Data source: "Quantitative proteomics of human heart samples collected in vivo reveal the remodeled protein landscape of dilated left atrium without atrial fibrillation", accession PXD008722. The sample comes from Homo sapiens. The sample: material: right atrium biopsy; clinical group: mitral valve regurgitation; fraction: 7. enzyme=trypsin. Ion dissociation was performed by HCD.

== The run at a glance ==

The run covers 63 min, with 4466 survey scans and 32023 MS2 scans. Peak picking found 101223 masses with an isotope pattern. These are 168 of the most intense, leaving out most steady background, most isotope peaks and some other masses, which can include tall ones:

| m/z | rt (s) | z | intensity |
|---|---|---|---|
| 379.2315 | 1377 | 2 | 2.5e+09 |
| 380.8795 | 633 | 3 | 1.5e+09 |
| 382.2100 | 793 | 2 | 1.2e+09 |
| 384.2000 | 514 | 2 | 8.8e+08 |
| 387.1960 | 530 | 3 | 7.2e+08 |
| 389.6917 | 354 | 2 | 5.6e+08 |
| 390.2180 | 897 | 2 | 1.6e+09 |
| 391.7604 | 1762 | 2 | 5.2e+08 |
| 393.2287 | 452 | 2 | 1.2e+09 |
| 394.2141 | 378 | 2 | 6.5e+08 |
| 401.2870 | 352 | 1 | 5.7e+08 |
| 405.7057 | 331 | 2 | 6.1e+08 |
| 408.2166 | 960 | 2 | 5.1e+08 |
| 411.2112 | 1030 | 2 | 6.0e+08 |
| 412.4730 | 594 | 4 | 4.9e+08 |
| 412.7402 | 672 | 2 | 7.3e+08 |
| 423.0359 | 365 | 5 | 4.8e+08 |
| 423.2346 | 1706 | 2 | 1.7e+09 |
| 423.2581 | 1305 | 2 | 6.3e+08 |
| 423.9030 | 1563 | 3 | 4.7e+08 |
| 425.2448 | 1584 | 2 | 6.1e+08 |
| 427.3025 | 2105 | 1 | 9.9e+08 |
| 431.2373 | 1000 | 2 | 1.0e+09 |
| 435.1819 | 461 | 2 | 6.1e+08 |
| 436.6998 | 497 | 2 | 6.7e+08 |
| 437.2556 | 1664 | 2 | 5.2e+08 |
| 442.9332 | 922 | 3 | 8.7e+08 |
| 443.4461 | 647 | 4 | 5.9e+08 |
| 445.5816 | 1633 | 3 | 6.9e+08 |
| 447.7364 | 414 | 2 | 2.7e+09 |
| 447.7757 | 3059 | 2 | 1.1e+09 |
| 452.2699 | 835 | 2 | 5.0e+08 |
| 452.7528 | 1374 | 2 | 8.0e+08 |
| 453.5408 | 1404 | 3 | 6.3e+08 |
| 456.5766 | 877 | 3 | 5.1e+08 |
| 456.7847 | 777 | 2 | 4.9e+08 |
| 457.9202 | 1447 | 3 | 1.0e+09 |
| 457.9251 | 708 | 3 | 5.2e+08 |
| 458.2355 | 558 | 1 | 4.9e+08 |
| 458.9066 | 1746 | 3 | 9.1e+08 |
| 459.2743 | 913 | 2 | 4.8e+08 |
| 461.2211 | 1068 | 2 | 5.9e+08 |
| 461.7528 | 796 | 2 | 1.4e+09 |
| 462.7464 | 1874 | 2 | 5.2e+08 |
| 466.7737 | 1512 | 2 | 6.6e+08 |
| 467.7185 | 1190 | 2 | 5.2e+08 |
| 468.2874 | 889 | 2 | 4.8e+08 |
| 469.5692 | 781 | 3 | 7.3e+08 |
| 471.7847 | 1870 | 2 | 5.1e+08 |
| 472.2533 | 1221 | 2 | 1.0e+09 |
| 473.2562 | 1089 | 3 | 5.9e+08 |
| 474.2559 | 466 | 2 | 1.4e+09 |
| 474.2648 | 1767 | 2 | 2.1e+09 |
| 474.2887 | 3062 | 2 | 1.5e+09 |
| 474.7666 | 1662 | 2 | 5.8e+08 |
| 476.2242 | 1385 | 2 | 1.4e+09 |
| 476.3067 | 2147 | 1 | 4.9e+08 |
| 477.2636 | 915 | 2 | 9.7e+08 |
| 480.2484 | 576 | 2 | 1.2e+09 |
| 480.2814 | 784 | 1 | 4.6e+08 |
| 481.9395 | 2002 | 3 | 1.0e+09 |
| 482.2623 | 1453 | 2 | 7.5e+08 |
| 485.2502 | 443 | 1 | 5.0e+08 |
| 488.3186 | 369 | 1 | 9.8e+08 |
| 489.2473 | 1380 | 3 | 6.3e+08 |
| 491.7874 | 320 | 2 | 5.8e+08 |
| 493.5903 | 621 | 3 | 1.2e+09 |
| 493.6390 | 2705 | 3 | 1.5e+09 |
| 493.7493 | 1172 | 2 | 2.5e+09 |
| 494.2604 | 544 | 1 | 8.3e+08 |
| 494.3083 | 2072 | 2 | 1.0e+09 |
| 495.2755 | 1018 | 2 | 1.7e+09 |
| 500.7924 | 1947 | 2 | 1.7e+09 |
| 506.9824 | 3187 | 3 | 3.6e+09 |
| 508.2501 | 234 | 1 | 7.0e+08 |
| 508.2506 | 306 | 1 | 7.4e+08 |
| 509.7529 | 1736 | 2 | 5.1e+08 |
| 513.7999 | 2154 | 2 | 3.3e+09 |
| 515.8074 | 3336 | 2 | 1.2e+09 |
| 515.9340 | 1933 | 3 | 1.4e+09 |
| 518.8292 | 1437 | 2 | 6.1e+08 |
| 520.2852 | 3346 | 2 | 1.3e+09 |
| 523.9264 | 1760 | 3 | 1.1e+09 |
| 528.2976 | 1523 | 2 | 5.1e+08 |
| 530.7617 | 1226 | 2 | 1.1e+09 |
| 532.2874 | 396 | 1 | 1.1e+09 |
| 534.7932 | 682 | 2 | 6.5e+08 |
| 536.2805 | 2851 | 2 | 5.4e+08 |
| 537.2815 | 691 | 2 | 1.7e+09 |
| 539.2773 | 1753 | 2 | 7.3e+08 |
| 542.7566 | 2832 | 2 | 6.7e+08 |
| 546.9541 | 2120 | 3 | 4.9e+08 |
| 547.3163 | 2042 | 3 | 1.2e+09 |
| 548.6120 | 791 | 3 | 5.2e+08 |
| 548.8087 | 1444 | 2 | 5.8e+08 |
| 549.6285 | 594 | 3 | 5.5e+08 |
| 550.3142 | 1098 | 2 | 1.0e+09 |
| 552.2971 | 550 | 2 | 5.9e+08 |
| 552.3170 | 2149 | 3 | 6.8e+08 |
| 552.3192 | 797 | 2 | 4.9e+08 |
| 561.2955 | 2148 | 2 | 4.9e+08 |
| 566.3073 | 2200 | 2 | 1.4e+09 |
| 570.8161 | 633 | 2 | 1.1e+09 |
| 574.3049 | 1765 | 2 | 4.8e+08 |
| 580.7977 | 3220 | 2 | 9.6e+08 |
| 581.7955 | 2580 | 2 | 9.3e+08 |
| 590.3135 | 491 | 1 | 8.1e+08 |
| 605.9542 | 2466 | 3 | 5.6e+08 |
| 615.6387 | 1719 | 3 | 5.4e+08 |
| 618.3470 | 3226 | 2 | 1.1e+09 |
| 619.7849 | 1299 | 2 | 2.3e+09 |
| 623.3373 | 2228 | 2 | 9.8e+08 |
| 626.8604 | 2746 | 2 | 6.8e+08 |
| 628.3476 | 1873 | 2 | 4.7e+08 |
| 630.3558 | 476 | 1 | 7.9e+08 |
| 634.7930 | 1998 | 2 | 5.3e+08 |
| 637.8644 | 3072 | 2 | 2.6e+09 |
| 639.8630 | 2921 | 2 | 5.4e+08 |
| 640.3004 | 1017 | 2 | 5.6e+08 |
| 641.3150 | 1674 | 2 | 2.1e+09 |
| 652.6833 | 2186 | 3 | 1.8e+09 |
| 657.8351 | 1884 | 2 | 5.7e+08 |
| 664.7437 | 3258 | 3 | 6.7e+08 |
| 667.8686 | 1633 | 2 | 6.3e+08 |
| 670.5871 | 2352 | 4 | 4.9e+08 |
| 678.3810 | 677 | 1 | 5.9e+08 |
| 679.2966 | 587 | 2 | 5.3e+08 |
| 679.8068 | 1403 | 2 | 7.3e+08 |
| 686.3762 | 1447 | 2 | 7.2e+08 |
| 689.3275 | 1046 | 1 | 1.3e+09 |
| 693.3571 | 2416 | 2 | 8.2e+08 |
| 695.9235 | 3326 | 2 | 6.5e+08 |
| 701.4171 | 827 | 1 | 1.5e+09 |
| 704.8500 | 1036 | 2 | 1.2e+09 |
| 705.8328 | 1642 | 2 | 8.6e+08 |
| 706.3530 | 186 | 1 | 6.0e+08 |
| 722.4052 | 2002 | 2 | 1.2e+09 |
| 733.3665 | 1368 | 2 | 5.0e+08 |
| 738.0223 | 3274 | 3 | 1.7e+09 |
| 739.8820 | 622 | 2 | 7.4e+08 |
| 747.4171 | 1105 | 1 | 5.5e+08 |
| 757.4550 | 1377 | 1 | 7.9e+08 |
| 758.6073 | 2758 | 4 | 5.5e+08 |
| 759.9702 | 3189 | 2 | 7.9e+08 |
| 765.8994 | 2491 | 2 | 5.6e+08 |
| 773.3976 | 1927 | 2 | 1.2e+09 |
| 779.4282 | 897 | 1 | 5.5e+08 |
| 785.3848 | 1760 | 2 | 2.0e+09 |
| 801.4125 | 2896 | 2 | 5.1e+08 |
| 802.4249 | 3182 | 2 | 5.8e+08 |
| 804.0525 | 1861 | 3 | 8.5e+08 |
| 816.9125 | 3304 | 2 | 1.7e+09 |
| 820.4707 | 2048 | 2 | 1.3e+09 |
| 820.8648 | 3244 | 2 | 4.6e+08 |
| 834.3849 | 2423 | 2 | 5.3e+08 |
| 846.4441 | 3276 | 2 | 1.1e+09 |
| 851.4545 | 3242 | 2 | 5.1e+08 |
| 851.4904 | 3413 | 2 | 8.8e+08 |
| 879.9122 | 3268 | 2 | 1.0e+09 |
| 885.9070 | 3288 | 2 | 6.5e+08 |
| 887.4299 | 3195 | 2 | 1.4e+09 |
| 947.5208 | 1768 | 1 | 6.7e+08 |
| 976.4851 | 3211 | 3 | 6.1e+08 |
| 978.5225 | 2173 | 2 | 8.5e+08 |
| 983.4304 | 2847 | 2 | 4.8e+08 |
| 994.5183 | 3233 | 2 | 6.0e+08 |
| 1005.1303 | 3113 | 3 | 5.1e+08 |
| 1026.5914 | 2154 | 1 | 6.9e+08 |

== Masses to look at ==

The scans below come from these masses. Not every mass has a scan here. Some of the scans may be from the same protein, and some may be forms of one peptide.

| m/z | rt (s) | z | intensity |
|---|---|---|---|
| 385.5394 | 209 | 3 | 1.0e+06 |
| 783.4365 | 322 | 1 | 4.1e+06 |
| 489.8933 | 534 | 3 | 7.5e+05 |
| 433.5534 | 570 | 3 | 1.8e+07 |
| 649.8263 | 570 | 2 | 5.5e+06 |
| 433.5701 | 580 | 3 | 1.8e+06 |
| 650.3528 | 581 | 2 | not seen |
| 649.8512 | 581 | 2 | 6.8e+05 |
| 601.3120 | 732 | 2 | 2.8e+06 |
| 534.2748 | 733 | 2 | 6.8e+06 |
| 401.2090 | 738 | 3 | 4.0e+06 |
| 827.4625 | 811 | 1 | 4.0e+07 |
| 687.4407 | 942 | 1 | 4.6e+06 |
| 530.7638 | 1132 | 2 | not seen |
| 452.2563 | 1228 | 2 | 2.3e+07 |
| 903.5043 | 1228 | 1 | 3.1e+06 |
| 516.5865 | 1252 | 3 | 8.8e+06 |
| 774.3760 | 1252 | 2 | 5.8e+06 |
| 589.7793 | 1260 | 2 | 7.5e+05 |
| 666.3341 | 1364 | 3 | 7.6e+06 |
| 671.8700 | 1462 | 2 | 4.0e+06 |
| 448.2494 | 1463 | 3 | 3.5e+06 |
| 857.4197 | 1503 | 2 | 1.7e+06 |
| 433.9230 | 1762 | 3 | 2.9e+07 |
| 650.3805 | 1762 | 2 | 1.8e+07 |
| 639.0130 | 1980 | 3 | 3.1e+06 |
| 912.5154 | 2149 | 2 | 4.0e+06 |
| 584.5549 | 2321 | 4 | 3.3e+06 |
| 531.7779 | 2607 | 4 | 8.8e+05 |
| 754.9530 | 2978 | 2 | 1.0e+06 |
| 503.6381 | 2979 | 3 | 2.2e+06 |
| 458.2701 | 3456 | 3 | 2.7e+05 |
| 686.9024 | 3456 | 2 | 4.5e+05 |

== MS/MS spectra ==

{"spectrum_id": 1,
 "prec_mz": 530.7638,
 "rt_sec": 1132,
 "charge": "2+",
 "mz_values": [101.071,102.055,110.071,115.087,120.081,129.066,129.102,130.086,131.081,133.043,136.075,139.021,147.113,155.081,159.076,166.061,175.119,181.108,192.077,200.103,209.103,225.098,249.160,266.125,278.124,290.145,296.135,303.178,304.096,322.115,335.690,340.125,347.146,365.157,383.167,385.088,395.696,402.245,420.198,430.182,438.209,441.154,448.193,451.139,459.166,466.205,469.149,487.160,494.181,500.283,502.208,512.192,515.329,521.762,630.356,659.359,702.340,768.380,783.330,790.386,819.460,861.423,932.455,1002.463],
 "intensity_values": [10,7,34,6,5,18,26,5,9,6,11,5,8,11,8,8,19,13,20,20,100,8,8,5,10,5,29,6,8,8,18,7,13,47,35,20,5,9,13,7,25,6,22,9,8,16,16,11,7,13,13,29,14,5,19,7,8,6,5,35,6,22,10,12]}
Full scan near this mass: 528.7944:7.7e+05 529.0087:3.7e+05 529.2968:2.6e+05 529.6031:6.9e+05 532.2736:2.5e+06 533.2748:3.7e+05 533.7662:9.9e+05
Hits:
  GAAAC[Carbamidomethyl]DLVQR, 0.99
From: Aldehyde dehydrogenase family 16 member A1 (ALDH16A1, Q8IZ83)
Fragment matches:
* 790.386 = y6
* 861.423 = y7
* 200.103 = b3
* 630.356 = y5
* 175.119 = y1
* 129.066 = b2
* 515.329 = y4
* 932.455 = y8
* 101.071 = a2
* 402.245 = y3
* 303.178 = y2
* 133.043 = imm. C(cam)
* 521.762 = precursor-H2O^2+
* 395.696 = y6^2+

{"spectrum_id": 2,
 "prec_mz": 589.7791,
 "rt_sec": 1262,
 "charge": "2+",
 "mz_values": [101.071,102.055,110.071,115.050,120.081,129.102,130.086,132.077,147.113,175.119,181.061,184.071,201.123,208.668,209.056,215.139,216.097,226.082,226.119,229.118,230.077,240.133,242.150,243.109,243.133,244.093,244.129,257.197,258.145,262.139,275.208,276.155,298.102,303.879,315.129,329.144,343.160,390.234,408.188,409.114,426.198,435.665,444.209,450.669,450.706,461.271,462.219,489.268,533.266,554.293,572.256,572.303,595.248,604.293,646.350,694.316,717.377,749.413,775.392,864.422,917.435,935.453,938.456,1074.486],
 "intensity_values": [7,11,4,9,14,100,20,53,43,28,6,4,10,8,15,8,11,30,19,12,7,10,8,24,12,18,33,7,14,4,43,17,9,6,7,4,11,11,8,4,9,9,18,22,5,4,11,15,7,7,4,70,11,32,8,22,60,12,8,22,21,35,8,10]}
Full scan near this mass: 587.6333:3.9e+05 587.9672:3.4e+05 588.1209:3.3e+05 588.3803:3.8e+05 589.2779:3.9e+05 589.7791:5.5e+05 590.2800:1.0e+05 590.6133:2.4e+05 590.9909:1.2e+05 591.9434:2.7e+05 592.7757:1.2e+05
Hits: not identified

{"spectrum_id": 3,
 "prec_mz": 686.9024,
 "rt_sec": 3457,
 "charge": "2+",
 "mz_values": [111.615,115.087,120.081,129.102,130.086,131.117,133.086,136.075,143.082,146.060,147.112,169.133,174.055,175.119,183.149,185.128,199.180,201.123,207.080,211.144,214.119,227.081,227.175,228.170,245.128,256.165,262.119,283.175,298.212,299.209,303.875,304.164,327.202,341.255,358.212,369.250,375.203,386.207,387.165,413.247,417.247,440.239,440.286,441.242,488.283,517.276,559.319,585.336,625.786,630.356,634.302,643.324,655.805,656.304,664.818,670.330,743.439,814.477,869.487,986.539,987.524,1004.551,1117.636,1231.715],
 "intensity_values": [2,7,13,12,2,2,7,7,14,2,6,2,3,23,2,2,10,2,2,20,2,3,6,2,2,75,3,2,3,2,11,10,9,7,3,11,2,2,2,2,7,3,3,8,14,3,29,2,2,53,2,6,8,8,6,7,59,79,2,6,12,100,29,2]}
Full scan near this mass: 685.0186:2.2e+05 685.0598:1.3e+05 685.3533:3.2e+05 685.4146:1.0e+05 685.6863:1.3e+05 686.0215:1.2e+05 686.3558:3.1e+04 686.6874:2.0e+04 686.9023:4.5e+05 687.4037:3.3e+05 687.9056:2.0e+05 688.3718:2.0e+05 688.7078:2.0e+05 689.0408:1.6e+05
Hits:
  AALLW[Trp->Kynurenin]ALAAALER, 0.90
From: Aldehyde dehydrogenase family 16 member A1 (ALDH16A1, Q8IZ83)
Fragment matches:
* 1004.551 = y9
* 814.477 = b8
* 256.165 = b3
* 743.439 = b7
* 630.356 = b6
* 559.319 = b5
* 1117.636 = y10
* 175.119 = y1
* 488.283 = y4
* 143.082 = b2
* 987.524 = y9-NH3
* 369.250 = b4
* 304.164 = y2
* 199.180 = internal LL-CO
* 327.202 = internal ALAA
* 417.247 = y3
* 341.255 = a4
* 115.087 = a2
* 227.175 = internal LL
* 986.539 = y9-H2O
* 262.119 = internal W[Trp->Kynurenin]A
* 298.212 = internal ALL
* 375.203 = internal LW[Trp->Kynurenin]A
* 185.128 = internal AL
* 214.119 = internal AAA
* 228.170 = a3

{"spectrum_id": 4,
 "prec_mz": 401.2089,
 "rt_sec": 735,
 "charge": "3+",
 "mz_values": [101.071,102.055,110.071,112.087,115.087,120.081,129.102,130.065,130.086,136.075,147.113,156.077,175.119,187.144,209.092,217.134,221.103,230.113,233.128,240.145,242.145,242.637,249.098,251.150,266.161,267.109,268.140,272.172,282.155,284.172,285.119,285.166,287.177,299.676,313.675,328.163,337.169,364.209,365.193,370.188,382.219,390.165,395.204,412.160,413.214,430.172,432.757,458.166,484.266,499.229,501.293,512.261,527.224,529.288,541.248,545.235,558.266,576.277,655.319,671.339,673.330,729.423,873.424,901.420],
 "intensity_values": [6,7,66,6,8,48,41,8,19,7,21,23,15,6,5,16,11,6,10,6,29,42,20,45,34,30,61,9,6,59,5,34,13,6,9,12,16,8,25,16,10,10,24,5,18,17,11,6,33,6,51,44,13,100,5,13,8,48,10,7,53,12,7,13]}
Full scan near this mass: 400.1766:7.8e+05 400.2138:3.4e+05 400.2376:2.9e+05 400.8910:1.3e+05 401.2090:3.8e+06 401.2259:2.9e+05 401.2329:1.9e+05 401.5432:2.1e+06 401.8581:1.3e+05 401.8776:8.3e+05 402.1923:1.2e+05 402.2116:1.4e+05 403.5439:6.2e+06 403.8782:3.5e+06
Hits:
  QRPFPYEHK, 0.99
From: Protein ARMCX6 (ARMCX6, Q7L4S7)
Fragment matches:
* 529.288 = b4
* 110.071 = imm. H
* 268.140 = b2-NH3
* 284.172 = y2
* 673.330 = y5
* 501.293 = a4
* 120.081 = imm. F
* 576.277 = y4
* 512.261 = b4-NH3
* 129.102 = y1-H2O
* 266.161 = y2-H2O
* 285.166 = b2
* 267.109 = internal EH
* 365.193 = b3-NH3
* 395.204 = b6^2+
* 147.113 = y1
* 249.098 = internal EH-H2O
* 130.086 = y1-NH3
* 413.214 = y3
* 430.172 = internal YEH
* 337.169 = y5^2+
* 901.420 = b7-NH3
* 527.224 = internal PYEH
* 328.163 = y5-H2O^2+
* 390.165 = internal PYE
* 655.319 = y5-H2O
* 382.219 = b3
* 313.675 = b5^2+
* 364.209 = b3-H2O
* 558.266 = y4-H2O
* 136.075 = imm. Y
* 102.055 = imm. E
* 101.071 = a1
* 112.087 = imm. R-NH3
* 412.160 = internal YEH-H2O

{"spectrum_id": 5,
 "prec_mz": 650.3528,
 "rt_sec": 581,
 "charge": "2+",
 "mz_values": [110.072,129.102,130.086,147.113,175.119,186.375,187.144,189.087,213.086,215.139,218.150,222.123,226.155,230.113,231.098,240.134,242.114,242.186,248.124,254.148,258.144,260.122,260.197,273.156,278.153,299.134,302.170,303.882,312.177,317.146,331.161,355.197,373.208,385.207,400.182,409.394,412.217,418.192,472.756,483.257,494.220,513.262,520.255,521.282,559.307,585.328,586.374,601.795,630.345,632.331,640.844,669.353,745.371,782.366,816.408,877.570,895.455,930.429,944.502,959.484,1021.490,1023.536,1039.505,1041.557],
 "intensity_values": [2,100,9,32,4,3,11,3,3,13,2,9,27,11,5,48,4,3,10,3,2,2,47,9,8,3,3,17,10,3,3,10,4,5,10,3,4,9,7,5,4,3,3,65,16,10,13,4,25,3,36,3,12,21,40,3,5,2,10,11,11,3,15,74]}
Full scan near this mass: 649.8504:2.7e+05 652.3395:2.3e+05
Hits:
  EKPKADAPSDLK with an M+1 precursor, 0.99
From: [F-actin]-monooxygenase MICAL3 (MICAL3, Q7RTP6)
Fragment matches:
* 129.102 = y1-H2O
* 1041.557 = y10
* 521.282 = y10^2+
* 240.134 = b2-H2O
* 260.197 = y2
* 816.408 = y8
* 640.844 = precursor-H2O^2+
* 147.113 = y1
* 226.155 = internal KP
* 630.345 = y6
* 559.307 = y5
* 1039.505 = b10
* 745.371 = y7
* 1021.490 = b10-H2O
* 585.328 = y11^2+
* 944.502 = y9
* 355.197 = b3
* 130.086 = y1-NH3
* 472.756 = y9^2+
* 483.257 = internal PKADA
* 412.217 = internal PKAD
* 242.186 = y2-H2O
* 1023.536 = y10-H2O
* 520.255 = b10^2+
* 669.353 = b6
* 258.144 = b2

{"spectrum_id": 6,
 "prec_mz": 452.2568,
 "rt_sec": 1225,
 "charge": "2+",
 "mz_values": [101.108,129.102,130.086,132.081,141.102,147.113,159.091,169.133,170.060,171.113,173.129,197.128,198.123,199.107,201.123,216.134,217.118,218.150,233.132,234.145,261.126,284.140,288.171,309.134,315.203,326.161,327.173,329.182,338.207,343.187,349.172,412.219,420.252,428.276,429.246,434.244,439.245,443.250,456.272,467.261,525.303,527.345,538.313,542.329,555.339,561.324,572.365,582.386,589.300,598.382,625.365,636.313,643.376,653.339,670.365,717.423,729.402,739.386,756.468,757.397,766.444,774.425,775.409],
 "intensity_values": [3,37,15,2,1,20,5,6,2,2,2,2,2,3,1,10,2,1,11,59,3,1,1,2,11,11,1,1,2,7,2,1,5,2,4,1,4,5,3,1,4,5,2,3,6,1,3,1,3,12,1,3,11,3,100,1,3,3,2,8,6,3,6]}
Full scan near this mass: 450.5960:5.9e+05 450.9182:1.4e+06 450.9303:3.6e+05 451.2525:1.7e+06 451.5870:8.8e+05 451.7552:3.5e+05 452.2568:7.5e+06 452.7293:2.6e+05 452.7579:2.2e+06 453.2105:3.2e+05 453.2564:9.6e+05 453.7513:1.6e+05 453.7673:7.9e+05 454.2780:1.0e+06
Hits:
  WRLVDSK, 0.99
From: Fatty acid-binding protein 5 (FABP5, Q01469)
Fragment matches:
* 670.365 = b5
* 234.145 = y2
* 129.102 = y1-H2O
* 147.113 = y1
* 130.086 = y1-NH3
* 326.161 = b2-NH3
* 216.134 = y2-H2O
* 757.397 = b6
* 343.187 = b2
* 555.339 = b4
* 527.345 = a4
* 159.091 = imm. W
* 443.250 = precursor-H2O^2+
* 439.245 = b3-NH3
* 456.272 = b3
* 101.108 = imm. K
* 739.386 = b6-H2O
* 729.402 = a6
* 653.339 = b5-NH3
* 349.172 = y3
* 217.118 = y2-NH3
* 538.313 = b4-NH3
* 428.276 = a3
* 327.173 = b5-NH3^2+
* 717.423 = y6
* 561.324 = y5

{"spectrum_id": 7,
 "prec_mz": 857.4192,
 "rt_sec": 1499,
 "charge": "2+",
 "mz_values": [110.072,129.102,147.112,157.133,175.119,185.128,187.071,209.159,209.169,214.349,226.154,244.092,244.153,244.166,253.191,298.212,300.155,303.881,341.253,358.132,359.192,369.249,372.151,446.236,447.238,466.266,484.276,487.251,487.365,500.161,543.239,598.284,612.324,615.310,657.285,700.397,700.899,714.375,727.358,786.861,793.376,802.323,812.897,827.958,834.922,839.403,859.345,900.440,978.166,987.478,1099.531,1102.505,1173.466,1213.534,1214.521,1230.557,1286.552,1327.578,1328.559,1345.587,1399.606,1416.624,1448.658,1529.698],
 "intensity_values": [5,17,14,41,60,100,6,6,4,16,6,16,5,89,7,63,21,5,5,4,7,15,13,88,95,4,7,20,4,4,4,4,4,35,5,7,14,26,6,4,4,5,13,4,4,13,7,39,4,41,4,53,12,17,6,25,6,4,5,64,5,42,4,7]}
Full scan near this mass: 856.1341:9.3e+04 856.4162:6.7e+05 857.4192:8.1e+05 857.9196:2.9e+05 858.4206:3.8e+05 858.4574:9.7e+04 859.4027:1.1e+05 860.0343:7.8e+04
Hits:
  ALLAN[Deamidated]QDSGEVQQDPK, 0.99
From: Serine--tRNA ligase, mitochondrial (SARS2, Q9NP81)
Fragment matches:
* 185.128 = b2
* 244.166 = y2
* 1345.587 = y12
* 298.212 = b3
* 1102.505 = y10
* 1416.624 = y13
* 987.478 = y9
* 157.133 = a2
* 900.440 = y8
* 615.310 = y5
* 714.375 = y6
* 1230.557 = y11
* 300.155 = internal LAN[Deamidated]
* 487.251 = y4
* 129.102 = y1-H2O
* 1213.534 = y11-NH3
* 244.092 = internal N[Deamidated]Q
* 369.249 = b4
* 147.112 = y1
* 812.897 = y15-H2O^2+
* 372.151 = internal QQD
* 1529.698 = y14
* 359.192 = y3
* 484.276 = b5
* 727.358 = b7
* 187.071 = internal AN[Deamidated]
* 226.154 = y2-H2O
* 1328.559 = y12-NH3
* 1399.606 = y13-NH3
* 341.253 = a4
* 543.239 = y10-NH3^2+
* 598.284 = y5-NH3
* 466.266 = b5-H2O
* 1327.578 = y12-H2O
* 1099.531 = b11

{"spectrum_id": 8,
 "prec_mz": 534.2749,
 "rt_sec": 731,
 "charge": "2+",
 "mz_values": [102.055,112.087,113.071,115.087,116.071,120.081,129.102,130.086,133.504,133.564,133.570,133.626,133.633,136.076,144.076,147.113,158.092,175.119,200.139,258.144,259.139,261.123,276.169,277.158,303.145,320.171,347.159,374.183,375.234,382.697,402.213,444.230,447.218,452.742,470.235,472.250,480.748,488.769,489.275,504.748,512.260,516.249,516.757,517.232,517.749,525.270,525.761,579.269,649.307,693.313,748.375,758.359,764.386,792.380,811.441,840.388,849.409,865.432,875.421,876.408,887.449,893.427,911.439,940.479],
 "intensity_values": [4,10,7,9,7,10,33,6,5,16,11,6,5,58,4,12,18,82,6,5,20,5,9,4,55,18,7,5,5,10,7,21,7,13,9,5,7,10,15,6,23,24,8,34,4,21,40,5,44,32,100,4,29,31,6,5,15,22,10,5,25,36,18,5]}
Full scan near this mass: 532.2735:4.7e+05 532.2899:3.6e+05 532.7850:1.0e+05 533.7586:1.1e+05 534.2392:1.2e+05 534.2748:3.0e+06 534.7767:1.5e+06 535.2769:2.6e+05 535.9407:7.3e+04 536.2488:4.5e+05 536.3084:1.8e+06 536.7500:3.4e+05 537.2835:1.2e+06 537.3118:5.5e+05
Hits:
  YRVC[Carbamidomethyl]NVTR, 0.99
From: Protein argonaute-3 (AGO3, Q9H9G7) (or a close relative)
Fragment matches:
* 748.375 = y6
* 175.119 = y1
* 136.076 = imm. Y
* 303.145 = b2-NH3
* 649.307 = y5
* 525.761 = precursor-NH3^2+
* 893.427 = b7
* 693.313 = b5
* 792.380 = b6
* 764.386 = a6
* 887.449 = y7-NH3
* 865.432 = a7
* 444.230 = y7-NH3^2+
* 525.270 = precursor-H2O^2+
* 259.139 = y2-NH3
* 158.092 = y1-NH3
* 320.171 = b2
* 489.275 = y4
* 452.742 = y7^2+
* 875.421 = b7-H2O
* 112.087 = imm. R-NH3
* 276.169 = y2
* 447.218 = b7^2+
* 402.213 = b3-NH3
* 347.159 = b5^2+
* 579.269 = b4
* 375.234 = y3
* 472.250 = y4-NH3
* 876.408 = b7-NH3

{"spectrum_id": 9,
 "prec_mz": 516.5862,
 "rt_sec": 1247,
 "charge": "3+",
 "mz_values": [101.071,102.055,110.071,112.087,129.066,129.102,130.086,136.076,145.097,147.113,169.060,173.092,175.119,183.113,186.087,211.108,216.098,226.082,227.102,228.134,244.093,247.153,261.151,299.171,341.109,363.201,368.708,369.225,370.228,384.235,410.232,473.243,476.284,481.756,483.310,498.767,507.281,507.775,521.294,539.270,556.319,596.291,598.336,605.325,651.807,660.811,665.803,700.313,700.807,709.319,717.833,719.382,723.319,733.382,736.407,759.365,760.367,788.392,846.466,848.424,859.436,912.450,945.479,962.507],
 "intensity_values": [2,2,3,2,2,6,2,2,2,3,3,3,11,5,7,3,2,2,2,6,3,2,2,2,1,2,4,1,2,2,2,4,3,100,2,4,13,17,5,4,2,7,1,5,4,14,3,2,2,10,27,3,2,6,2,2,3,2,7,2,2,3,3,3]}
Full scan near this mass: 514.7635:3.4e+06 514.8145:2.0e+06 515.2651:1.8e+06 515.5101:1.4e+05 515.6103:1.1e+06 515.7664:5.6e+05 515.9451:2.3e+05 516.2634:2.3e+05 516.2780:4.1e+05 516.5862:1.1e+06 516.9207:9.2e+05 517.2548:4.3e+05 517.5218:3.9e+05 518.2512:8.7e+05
Hits:
  INENDPEYIRER, 0.99
From: Gamma-adducin (ADD3, Q9UEY8)
Fragment matches:
* 481.756 = y7^2+
* 717.833 = y11^2+
* 660.811 = y10^2+
* 175.119 = y1
* 709.319 = y11-NH3^2+
* 596.291 = y9^2+
* 228.134 = b2
* 473.243 = y7-NH3^2+
* 368.708 = y5^2+
* 539.270 = y8^2+
* 651.807 = y10-H2O^2+
* 945.479 = y7-NH3
* 962.507 = y7
* 244.093 = internal NE
* 211.108 = b2-NH3
* 719.382 = y5-NH3
* 136.076 = imm. Y
* 556.319 = y4-NH3
* 112.087 = imm. R-NH3
* 226.082 = internal NE-H2O
* 227.102 = internal PE
* 848.424 = y6-NH3
* 216.098 = internal NE-CO
* 736.407 = y5
* 102.055 = imm. E
* 788.392 = internal PEYIRE

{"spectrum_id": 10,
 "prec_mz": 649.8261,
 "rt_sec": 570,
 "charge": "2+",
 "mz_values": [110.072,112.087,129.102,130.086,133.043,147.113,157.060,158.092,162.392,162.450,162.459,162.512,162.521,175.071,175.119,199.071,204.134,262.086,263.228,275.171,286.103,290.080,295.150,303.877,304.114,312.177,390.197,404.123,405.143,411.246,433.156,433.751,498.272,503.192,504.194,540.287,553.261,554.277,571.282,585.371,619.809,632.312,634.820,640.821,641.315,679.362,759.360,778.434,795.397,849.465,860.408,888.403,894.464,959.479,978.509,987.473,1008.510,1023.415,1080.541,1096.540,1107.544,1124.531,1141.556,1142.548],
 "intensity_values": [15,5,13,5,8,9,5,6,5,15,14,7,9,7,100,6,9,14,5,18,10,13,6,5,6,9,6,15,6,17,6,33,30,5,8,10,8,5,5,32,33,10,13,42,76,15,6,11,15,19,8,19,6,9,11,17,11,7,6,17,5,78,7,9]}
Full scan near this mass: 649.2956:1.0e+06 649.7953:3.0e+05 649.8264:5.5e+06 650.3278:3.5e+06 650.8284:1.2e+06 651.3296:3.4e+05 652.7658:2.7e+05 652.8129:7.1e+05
Hits:
  SSEEAVREVHR, 0.99
From: Tubulin polymerization-promoting protein (TPPP, O94811)
Fragment matches:
* 175.119 = y1
* 1124.531 = b10
* 641.315 = precursor-NH3^2+
* 640.821 = precursor-H2O^2+
* 433.751 = y7^2+
* 498.272 = y8^2+
* 888.403 = b8
* 849.465 = y7-NH3
* 411.246 = y3
* 987.473 = b9
* 1096.540 = a10
* 679.362 = y5-NH3
* 110.072 = imm. H
* 778.434 = y6-NH3
* 978.509 = y8-NH3
* 540.287 = y4
* 286.103 = b3-H2O
* 312.177 = y2
* 959.479 = a9
* 860.408 = a8
* 504.194 = b5
* 175.071 = b2
* 433.156 = b4
* 158.092 = y1-NH3
* 304.114 = b3
* 759.360 = b7
* 295.150 = y2-NH3
* 112.087 = imm. R-NH3
* 554.277 = y9-NH3^2+
* 157.060 = b2-H2O
* 1107.544 = y9-NH3

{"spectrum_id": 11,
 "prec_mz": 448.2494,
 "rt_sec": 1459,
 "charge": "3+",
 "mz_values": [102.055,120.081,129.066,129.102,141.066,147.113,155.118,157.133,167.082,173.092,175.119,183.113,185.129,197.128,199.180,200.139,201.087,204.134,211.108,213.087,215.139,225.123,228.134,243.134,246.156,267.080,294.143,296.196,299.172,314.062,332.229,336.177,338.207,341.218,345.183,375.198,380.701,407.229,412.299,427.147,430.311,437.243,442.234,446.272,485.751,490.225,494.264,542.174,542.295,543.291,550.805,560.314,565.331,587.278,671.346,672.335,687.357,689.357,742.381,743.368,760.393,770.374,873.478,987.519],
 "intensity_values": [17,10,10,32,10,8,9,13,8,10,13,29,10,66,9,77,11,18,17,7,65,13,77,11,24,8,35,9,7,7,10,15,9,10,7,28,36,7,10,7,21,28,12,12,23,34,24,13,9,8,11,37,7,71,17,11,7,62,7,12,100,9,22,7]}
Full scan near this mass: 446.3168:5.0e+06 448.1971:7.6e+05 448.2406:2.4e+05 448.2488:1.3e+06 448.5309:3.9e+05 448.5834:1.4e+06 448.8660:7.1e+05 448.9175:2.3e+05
Hits:
  ELLNLAENNKGK, 0.99
From: Deoxyribonuclease TATDN1 (TATDN1, Q6P1N9)
Fragment matches:
* 760.393 = y7
* 228.134 = internal LN
* 200.139 = internal LN-CO
* 215.139 = a2
* 689.357 = y6
* 560.314 = y5
* 380.701 = y7^2+
* 129.102 = y1-H2O
* 437.243 = y8^2+
* 494.264 = y9^2+
* 485.751 = y9-NH3^2+
* 873.478 = y8
* 204.134 = y2
* 671.346 = y6-H2O
* 102.055 = a1
* 336.177 = y6-H2O^2+
* 157.133 = internal LA-CO
* 225.123 = b2-H2O
* 743.368 = y7-NH3
* 446.272 = y4
* 550.805 = y10^2+
* 672.335 = y6-NH3
* 243.134 = b2
* 201.087 = internal AE
* 332.229 = y3
* 173.092 = internal AE-CO
* 341.218 = internal LLN
* 185.129 = internal LA
* 542.295 = y10-NH3^2+
* 338.207 = b3-H2O
* 543.291 = y5-NH3
* 147.113 = y1
* 345.183 = y6^2+
* 299.172 = internal NLA
* 565.331 = b5-H2O
* 742.381 = y7-H2O
* 987.519 = y9

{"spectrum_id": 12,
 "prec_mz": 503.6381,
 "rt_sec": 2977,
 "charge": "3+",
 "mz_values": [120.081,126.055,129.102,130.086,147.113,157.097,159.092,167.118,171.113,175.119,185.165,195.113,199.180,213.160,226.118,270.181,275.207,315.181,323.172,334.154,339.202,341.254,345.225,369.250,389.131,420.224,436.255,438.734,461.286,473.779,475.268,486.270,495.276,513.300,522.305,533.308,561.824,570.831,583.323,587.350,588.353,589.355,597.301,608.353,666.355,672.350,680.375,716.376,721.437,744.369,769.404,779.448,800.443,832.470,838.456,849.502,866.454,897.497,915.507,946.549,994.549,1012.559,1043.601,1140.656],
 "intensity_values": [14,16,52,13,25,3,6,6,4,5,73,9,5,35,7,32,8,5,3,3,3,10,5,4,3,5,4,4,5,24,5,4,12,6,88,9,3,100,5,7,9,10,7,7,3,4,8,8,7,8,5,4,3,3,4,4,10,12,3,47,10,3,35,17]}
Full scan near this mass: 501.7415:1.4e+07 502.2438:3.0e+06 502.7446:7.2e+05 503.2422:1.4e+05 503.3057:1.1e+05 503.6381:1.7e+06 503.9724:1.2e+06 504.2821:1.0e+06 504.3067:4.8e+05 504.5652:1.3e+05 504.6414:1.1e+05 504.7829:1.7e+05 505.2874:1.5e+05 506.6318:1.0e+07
Hits:
  VLGVPPPQIFWKK, 0.99
From: Palladin (PALLD, Q8WX93)
Fragment matches:
* 570.831 = y9^2+
* 522.305 = y8^2+
* 185.165 = a2
* 129.102 = y1-H2O
* 946.549 = y7
* 1043.601 = y8
* 213.160 = b2
* 270.181 = b3
* 147.113 = y1
* 473.779 = y7^2+
* 1140.656 = y9
* 120.081 = imm. F
* 130.086 = y1-NH3
* 341.254 = a4
* 195.113 = internal PP
* 533.308 = internal PPPQI
* 275.207 = y2
* 680.375 = internal PPPQIF
* 608.353 = y4
* 226.118 = internal PQ
* 721.437 = y5
* 159.092 = imm. W
* 167.118 = internal PP-CO
* 461.286 = y3
* 315.181 = internal WK
* 769.404 = internal PPQIFW
* 583.323 = internal PPQIF
* 420.224 = internal PPPQ
* 486.270 = internal PQIF
* 436.255 = internal PPQI
* 369.250 = b4
* 849.502 = y6
* 672.350 = internal PQIFW
* 171.113 = internal LG
* 339.202 = internal PQI
* 157.097 = internal GV
* 832.470 = y6-NH3
* 800.443 = internal PQIFWK
* 323.172 = internal PPQ
* 334.154 = internal FW

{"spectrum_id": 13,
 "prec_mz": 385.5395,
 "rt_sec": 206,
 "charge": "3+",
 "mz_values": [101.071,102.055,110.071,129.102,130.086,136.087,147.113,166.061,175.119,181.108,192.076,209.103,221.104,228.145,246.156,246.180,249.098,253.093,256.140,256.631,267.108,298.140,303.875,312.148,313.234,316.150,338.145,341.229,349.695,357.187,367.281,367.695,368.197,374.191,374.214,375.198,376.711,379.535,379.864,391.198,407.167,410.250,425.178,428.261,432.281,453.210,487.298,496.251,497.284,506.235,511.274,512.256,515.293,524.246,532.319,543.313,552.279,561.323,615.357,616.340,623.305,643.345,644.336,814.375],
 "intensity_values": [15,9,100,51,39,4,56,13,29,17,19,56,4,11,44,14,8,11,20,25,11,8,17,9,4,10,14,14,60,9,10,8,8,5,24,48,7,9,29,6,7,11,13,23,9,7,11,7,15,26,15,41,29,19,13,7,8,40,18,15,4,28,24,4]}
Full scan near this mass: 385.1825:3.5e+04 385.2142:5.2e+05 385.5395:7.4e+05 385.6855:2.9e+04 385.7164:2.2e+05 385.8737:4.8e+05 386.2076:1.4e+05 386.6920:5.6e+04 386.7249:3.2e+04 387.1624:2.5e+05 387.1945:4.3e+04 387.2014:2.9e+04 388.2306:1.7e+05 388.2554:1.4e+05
Hits: no confident match
Seems to contain ions of: AHESVVK/2 at m/z 385.21, with y1 147.113, b2 209.103, y2 246.180, b3 338.145, b4 425.178, y4 432.281, b5 524.246, y5 561.323

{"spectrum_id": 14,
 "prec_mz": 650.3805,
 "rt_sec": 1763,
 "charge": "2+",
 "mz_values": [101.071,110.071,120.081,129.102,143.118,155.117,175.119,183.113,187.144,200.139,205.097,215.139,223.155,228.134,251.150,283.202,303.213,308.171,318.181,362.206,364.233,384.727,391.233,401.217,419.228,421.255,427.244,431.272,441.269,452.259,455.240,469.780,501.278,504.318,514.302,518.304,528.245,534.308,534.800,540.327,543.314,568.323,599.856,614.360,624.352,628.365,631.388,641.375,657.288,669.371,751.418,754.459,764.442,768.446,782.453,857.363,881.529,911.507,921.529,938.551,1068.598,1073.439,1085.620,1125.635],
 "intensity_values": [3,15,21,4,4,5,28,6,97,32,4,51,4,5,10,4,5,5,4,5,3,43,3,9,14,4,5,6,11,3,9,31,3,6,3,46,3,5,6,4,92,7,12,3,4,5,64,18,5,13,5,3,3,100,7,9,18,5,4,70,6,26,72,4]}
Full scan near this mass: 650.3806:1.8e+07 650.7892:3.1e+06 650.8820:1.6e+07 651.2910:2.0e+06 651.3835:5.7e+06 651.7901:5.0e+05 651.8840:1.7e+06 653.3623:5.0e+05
Hits:
  TLFGLHLSQKR, 0.99
From: Bifunctional purine biosynthesis protein ATIC (ATIC, P31939)
Fragment matches:
* 768.446 = y6
* 187.144 = a2
* 543.314 = y9^2+
* 1085.620 = y9
* 938.551 = y8
* 631.388 = y5
* 215.139 = b2
* 518.304 = y4
* 384.727 = y6^2+
* 469.780 = y8^2+
* 175.119 = y1
* 120.081 = imm. F
* 641.375 = precursor-H2O^2+
* 881.529 = y7
* 110.071 = imm. H
* 419.228 = b4
* 669.371 = b6
* 599.856 = y10^2+
* 441.269 = y7^2+
* 251.150 = internal LH
* 401.217 = b4-H2O
* 455.240 = internal FGLH
* 782.453 = b7
* 431.272 = y3
* 534.800 = y9-NH3^2+
* 1068.598 = y9-NH3
* 308.171 = internal GLH
* 751.418 = y6-NH3
* 362.206 = b3
* 534.308 = y9-H2O^2+
* 303.213 = y2
* 318.181 = internal LFG
* 1125.635 = b10
* 223.155 = internal LH-CO
* 205.097 = internal FG
* 421.255 = internal GLHL
* 921.529 = y8-NH3
* 501.278 = y4-NH3
* 101.071 = imm. Q
* 514.302 = b5-H2O
* 764.442 = b7-H2O
* 754.459 = a7
* 614.360 = y5-NH3
* 364.233 = internal LHL
* 391.233 = a4

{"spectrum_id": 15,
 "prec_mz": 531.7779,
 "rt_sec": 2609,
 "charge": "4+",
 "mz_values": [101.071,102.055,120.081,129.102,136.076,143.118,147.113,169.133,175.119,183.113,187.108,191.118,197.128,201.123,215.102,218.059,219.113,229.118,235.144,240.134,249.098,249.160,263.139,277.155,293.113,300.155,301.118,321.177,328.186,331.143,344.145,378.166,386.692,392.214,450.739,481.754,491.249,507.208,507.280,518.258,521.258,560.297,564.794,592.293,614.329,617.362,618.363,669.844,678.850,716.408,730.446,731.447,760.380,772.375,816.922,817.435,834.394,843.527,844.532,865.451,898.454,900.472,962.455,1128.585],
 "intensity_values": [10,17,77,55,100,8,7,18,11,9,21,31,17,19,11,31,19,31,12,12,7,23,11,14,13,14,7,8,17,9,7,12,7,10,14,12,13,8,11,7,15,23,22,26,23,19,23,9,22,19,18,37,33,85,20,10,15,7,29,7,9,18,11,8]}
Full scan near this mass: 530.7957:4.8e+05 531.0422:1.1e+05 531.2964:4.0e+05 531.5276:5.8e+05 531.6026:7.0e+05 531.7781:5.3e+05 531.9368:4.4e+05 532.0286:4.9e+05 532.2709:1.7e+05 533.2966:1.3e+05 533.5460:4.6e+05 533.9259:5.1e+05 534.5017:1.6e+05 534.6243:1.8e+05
Hits:
  IDVYLYEVDIKPDKC[Carbamidomethyl]PR with an M+1 precursor, 0.99
From: Protein argonaute-3 (AGO3, Q9H9G7)
Fragment matches:
* 136.076 = imm. Y
* 772.375 = y6
* 760.380 = y12^2+
* 229.118 = b2
* 560.297 = y4
* 614.329 = y10^2+
* 678.850 = y11^2+
* 564.794 = y9^2+
* 816.922 = y13^2+
* 201.123 = a2
* 900.472 = y7
* 328.186 = b3
* 102.055 = imm. E
* 450.739 = y7^2+
* 491.249 = b4
* 378.166 = internal DVY
* 175.119 = y1
* 507.280 = y8^2+
* 898.454 = y14^2+
* 669.844 = y11-H2O^2+
* 507.208 = internal YEVD
* 1128.585 = y9
* 386.692 = y6^2+
* 344.145 = internal EVD

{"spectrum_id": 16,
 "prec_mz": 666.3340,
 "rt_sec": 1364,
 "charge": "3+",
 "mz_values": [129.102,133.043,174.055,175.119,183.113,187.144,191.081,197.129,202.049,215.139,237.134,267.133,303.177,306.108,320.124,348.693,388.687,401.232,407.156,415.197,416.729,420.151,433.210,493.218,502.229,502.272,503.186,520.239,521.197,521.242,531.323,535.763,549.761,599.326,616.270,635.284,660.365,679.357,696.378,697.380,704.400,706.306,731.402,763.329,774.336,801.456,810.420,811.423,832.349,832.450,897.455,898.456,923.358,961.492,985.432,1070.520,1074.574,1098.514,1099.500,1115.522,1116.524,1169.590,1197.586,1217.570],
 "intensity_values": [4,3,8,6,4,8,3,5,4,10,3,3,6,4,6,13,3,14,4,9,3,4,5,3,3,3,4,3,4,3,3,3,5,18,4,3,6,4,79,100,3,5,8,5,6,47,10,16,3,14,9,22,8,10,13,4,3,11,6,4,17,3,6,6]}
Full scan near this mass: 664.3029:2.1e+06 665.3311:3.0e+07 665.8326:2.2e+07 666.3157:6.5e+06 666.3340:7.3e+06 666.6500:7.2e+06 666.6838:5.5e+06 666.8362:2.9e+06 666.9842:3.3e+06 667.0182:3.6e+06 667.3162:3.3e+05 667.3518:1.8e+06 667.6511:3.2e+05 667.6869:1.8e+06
Hits: unassigned

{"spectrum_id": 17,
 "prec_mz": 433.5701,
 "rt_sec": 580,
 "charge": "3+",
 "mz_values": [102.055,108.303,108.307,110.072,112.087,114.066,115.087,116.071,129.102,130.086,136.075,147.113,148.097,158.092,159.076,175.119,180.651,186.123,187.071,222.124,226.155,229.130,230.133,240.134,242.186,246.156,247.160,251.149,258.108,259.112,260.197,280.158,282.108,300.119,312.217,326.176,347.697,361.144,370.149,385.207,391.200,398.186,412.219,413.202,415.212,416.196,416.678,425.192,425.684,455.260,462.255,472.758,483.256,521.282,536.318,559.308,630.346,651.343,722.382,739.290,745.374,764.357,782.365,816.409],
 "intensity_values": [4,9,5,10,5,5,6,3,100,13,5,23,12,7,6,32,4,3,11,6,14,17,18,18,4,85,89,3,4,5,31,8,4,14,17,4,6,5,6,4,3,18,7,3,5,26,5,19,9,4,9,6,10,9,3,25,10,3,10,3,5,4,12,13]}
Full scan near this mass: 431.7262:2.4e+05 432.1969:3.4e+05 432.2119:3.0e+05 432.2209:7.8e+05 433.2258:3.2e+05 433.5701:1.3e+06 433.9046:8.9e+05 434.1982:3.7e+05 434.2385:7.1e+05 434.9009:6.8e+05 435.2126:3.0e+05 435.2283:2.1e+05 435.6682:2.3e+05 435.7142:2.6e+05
Hits:
  EKPKADAPSDLK, 0.99
From: [F-actin]-monooxygenase MICAL3 (MICAL3, Q7RTP6)
Fragment matches:
* 129.102 = y1-H2O
* 260.197 = y2
* 559.308 = y5
* 147.113 = y1
* 240.134 = b2-H2O
* 300.119 = internal PSD
* 130.086 = y1-NH3
* 816.409 = y8
* 722.382 = b7-H2O
* 630.346 = y6
* 483.256 = internal PKADA
* 521.282 = y10^2+
* 462.255 = y4
* 280.158 = y5^2+
* 412.219 = internal PKAD
* 472.758 = y9^2+
* 745.374 = y7
* 242.186 = y2-H2O
* 258.108 = internal ADA
* 282.108 = internal PSD-H2O
* 326.176 = b6-H2O^2+
* 102.055 = a1
* 413.202 = internal PSDL
* 536.318 = b5-H2O
* 651.343 = b6-H2O

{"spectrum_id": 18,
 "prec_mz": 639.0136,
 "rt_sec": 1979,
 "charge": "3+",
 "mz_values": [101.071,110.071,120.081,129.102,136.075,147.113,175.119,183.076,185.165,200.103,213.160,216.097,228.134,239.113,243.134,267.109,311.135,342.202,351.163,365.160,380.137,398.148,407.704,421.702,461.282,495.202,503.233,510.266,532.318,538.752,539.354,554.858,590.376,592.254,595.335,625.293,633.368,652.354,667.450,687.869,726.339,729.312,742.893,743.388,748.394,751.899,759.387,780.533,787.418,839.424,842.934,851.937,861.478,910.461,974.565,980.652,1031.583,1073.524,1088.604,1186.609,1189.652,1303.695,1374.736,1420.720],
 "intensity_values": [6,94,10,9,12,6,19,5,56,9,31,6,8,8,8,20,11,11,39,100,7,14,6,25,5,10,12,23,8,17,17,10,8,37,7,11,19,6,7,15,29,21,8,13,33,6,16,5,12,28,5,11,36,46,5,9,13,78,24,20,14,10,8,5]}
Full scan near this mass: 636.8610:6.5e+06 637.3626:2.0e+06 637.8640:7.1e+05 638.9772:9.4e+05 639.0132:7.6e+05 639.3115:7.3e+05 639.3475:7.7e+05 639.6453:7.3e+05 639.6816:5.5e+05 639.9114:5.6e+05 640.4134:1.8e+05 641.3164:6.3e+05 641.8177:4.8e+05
Hits:
  VLEAQANTGGIIDTATGKR, 0.99
From: Microtubule-actin cross-linking factor 1, isoforms 1/2/3/4/5 (MACF1, Q9UPN3)
Fragment matches:
* 185.165 = a2
* 861.478 = y8
* 748.394 = y7
* 213.160 = b2
* 1088.604 = y11
* 175.119 = y1
* 633.368 = y6
* 687.869 = y14^2+
* 1189.652 = y12
* 1031.583 = y10
* 743.388 = y15-NH3^2+
* 787.418 = y16^2+
* 342.202 = b3
* 851.937 = y17^2+
* 1303.695 = y13
* 742.893 = y15-H2O^2+
* 228.134 = internal GGI
* 1374.736 = y14
* 532.318 = y5
* 595.335 = y12^2+
* 652.354 = y13^2+
* 101.071 = imm. Q
* 751.899 = y15^2+
* 216.097 = internal TGG
* 461.282 = y4
* 974.565 = y9
* 842.934 = y17-H2O^2+
Probable second peptide in the scan: HEMPPHIYAITDTAYR/3 at m/z 638.98, with b2 267.109, b3 398.148, b4 495.202, y4 510.266, b5 592.254, y5 625.293, y6 726.339, b6 729.312, y7 839.424, y8 910.461, y9 1073.524, y10 1186.609, y12 1420.720

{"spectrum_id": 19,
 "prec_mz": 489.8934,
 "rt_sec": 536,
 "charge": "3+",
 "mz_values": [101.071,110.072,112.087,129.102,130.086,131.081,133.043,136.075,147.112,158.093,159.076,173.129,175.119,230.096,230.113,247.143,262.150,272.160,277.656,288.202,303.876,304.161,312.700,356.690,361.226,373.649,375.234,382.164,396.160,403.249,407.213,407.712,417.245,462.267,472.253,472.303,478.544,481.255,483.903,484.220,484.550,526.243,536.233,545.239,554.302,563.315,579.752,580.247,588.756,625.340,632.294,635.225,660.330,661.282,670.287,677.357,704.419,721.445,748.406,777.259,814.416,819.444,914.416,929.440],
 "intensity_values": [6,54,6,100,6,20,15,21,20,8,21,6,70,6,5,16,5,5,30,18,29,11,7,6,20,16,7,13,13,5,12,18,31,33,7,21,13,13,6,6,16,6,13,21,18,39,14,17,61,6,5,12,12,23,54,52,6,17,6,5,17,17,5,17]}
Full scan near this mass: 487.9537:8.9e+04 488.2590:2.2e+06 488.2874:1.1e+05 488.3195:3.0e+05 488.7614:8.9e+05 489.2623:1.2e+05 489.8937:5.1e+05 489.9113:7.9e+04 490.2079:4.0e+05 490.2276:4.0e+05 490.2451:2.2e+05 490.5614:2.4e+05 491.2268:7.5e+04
Hits:
  KYSC[Carbamidomethyl]DHNTSLSR, 0.99
From: Microtubule-actin cross-linking factor 1, isoforms 1/2/3/4/5 (MACF1, Q9UPN3)
Fragment matches:
* 175.119 = y1
* 588.756 = y10^2+
* 110.072 = imm. H
* 670.287 = y11^2+
* 677.357 = y6
* 563.315 = y5
* 462.267 = y4
* 661.282 = y11-H2O^2+
* 545.239 = y9^2+
* 136.075 = imm. Y
* 407.712 = y7^2+
* 580.247 = y10-NH3^2+
* 929.440 = y8
* 814.416 = y7
* 133.043 = imm. C(cam)
* 579.752 = y10-H2O^2+
* 536.233 = y9-H2O^2+
* 396.160 = b6^2+
* 660.330 = y6-NH3
* 158.093 = y1-NH3
* 375.234 = y3
* 484.220 = precursor-NH3^3+
* 112.087 = imm. R-NH3
* 262.150 = y2

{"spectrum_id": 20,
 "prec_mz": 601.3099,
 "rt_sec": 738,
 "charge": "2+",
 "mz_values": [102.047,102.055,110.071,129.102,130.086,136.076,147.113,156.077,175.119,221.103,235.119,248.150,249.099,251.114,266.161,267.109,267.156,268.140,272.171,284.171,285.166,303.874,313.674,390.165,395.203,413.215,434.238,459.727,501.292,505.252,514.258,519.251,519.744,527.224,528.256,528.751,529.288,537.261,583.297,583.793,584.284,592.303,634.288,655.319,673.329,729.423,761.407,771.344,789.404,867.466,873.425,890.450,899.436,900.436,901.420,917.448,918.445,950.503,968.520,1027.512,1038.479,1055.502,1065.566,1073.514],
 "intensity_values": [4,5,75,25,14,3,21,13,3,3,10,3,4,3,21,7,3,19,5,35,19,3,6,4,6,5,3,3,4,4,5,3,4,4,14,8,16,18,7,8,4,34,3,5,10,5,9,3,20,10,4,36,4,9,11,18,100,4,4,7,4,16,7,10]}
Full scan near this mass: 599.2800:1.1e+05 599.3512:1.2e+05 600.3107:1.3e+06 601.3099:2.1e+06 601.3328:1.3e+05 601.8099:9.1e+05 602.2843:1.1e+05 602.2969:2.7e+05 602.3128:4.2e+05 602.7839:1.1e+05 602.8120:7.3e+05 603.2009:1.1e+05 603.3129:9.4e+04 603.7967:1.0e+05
Same neutral mass as scan 4, in a different charge state and at about the same time. The peaks in common include that scan's b2, b4, b5^2+, b6^2+, y1, y2, y3 and y5.
Hits:
  QRPFPYEHK, 0.99
From: Protein ARMCX6 (ARMCX6, Q7L4S7)
Fragment matches:
* 918.445 = b7
* 110.071 = imm. H
* 890.450 = a7
* 284.171 = y2
* 592.303 = precursor-H2O^2+
* 129.102 = y1-H2O
* 147.113 = y1
* 266.161 = y2-H2O
* 789.404 = b6
* 268.140 = b2-NH3
* 285.166 = b2
* 917.448 = y7
* 529.288 = b4
* 1055.502 = b8
* 130.086 = y1-NH3
* 528.256 = b8^2+
* 901.420 = b7-NH3
* 673.329 = y5
* 900.436 = b7-H2O
* 761.407 = a6
* 1027.512 = a8
* 267.109 = internal EH
* 395.203 = b6^2+
* 313.674 = b5^2+
* 413.215 = y3
* 655.319 = y5-H2O
* 102.055 = imm. E
* 249.099 = internal EH-H2O
* 519.744 = b8-NH3^2+
* 501.292 = a4
* 1038.479 = b8-NH3
* 527.224 = internal PYEH
* 390.165 = internal PYE
* 899.436 = y7-H2O
* 459.727 = b7^2+
* 136.076 = imm. Y
* 519.251 = b8-H2O^2+
* 634.288 = internal PFPYE
* 771.344 = internal PFPYEH
* 267.156 = b2-H2O

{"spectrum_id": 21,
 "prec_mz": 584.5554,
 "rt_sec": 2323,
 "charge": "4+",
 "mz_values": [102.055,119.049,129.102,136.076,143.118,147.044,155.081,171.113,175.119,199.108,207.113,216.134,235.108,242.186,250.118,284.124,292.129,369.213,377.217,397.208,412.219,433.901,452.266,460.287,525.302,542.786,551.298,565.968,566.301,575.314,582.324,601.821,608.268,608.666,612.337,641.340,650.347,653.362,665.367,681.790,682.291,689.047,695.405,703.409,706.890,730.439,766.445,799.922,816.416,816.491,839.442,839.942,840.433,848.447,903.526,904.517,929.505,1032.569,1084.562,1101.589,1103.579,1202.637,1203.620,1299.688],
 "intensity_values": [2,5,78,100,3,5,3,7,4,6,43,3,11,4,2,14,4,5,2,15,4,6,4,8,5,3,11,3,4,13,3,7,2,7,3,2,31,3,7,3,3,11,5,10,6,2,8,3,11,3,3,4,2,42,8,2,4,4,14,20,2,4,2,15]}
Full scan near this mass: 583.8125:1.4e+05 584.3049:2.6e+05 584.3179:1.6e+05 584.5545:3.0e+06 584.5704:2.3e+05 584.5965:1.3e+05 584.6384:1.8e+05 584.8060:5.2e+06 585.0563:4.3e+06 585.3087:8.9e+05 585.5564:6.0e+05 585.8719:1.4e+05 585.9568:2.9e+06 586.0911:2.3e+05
Hits: not identified

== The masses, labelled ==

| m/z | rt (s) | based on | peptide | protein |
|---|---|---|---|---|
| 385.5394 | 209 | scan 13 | unknown | - |
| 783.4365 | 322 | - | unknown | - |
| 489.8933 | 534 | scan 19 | KYSC[Carbamidomethyl]DHNTSLSR | MACF1 |
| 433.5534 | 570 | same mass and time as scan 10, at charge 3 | SSEEAVREVHR | TPPP |
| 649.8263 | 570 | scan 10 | SSEEAVREVHR | TPPP |
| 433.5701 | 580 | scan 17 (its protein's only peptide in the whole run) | EKPKADAPSDLK | MICAL3 (rests on one peptide) |
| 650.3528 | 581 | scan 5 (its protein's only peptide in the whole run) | EKPKADAPSDLK with an M+1 precursor | MICAL3 (rests on one peptide) |
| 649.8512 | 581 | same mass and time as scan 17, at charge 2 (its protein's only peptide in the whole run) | EKPKADAPSDLK | MICAL3 (rests on one peptide) |
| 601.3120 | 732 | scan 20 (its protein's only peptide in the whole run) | QRPFPYEHK | ARMCX6 (rests on one peptide) |
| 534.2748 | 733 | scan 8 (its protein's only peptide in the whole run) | YRVC[Carbamidomethyl]NVTR | AGO3 (or a close relative) (rests on one peptide) |
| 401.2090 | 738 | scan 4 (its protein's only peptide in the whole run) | QRPFPYEHK | ARMCX6 (rests on one peptide) |
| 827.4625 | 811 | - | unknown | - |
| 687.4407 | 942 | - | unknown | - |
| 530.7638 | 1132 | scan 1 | GAAAC[Carbamidomethyl]DLVQR | ALDH16A1 |
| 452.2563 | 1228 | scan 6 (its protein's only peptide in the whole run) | WRLVDSK | FABP5 (rests on one peptide) |
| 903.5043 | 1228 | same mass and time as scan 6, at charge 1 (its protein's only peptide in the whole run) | WRLVDSK | FABP5 (rests on one peptide) |
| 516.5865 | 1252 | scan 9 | INENDPEYIRER | ADD3 |
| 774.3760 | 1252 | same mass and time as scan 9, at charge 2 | INENDPEYIRER | ADD3 |
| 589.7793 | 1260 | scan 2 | unknown | - |
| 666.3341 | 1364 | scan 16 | unknown | - |
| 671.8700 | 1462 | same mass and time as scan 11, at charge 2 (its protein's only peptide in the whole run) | ELLNLAENNKGK | TATDN1 (rests on one peptide) |
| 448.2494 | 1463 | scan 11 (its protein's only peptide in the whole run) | ELLNLAENNKGK | TATDN1 (rests on one peptide) |
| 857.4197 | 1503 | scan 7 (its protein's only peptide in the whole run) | ALLAN[Deamidated]QDSGEVQQDPK | SARS2 (rests on one peptide) |
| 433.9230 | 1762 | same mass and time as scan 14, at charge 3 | TLFGLHLSQKR | ATIC |
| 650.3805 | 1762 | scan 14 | TLFGLHLSQKR | ATIC |
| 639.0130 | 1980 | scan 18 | VLEAQANTGGIIDTATGKR | MACF1 |
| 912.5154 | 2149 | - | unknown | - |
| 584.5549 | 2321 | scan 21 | unknown | - |
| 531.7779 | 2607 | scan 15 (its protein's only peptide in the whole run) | IDVYLYEVDIKPDKC[Carbamidomethyl]PR with an M+1 precursor | AGO3 (rests on one peptide) |
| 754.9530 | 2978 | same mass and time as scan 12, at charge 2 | VLGVPPPQIFWKK | PALLD |
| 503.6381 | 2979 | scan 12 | VLGVPPPQIFWKK | PALLD |
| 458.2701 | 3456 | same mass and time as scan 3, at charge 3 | AALLW[Trp->Kynurenin]ALAAALER | ALDH16A1 |
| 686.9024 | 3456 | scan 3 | AALLW[Trp->Kynurenin]ALAAALER | ALDH16A1 |

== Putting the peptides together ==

- Scans 1 and 3: 2 peptides of Aldehyde dehydrogenase family 16 member A1 (ALDH16A1, Q8IZ83). These scans cover residues 346-355 and 589-601 of its 802 residues.
- Scans 8 and 15: 2 peptides of Protein argonaute-3 (AGO3, Q9H9G7). These scans cover residues 44-60 and 280-287 of its 860 residues. 1 of the peptides could also come from a close relative.
- Scans 18 and 19: 2 peptides of Microtubule-actin cross-linking factor 1, isoforms 1/2/3/4/5 (MACF1, Q9UPN3). These scans cover residues 812-823 and 2688-2706 of its 7388 residues.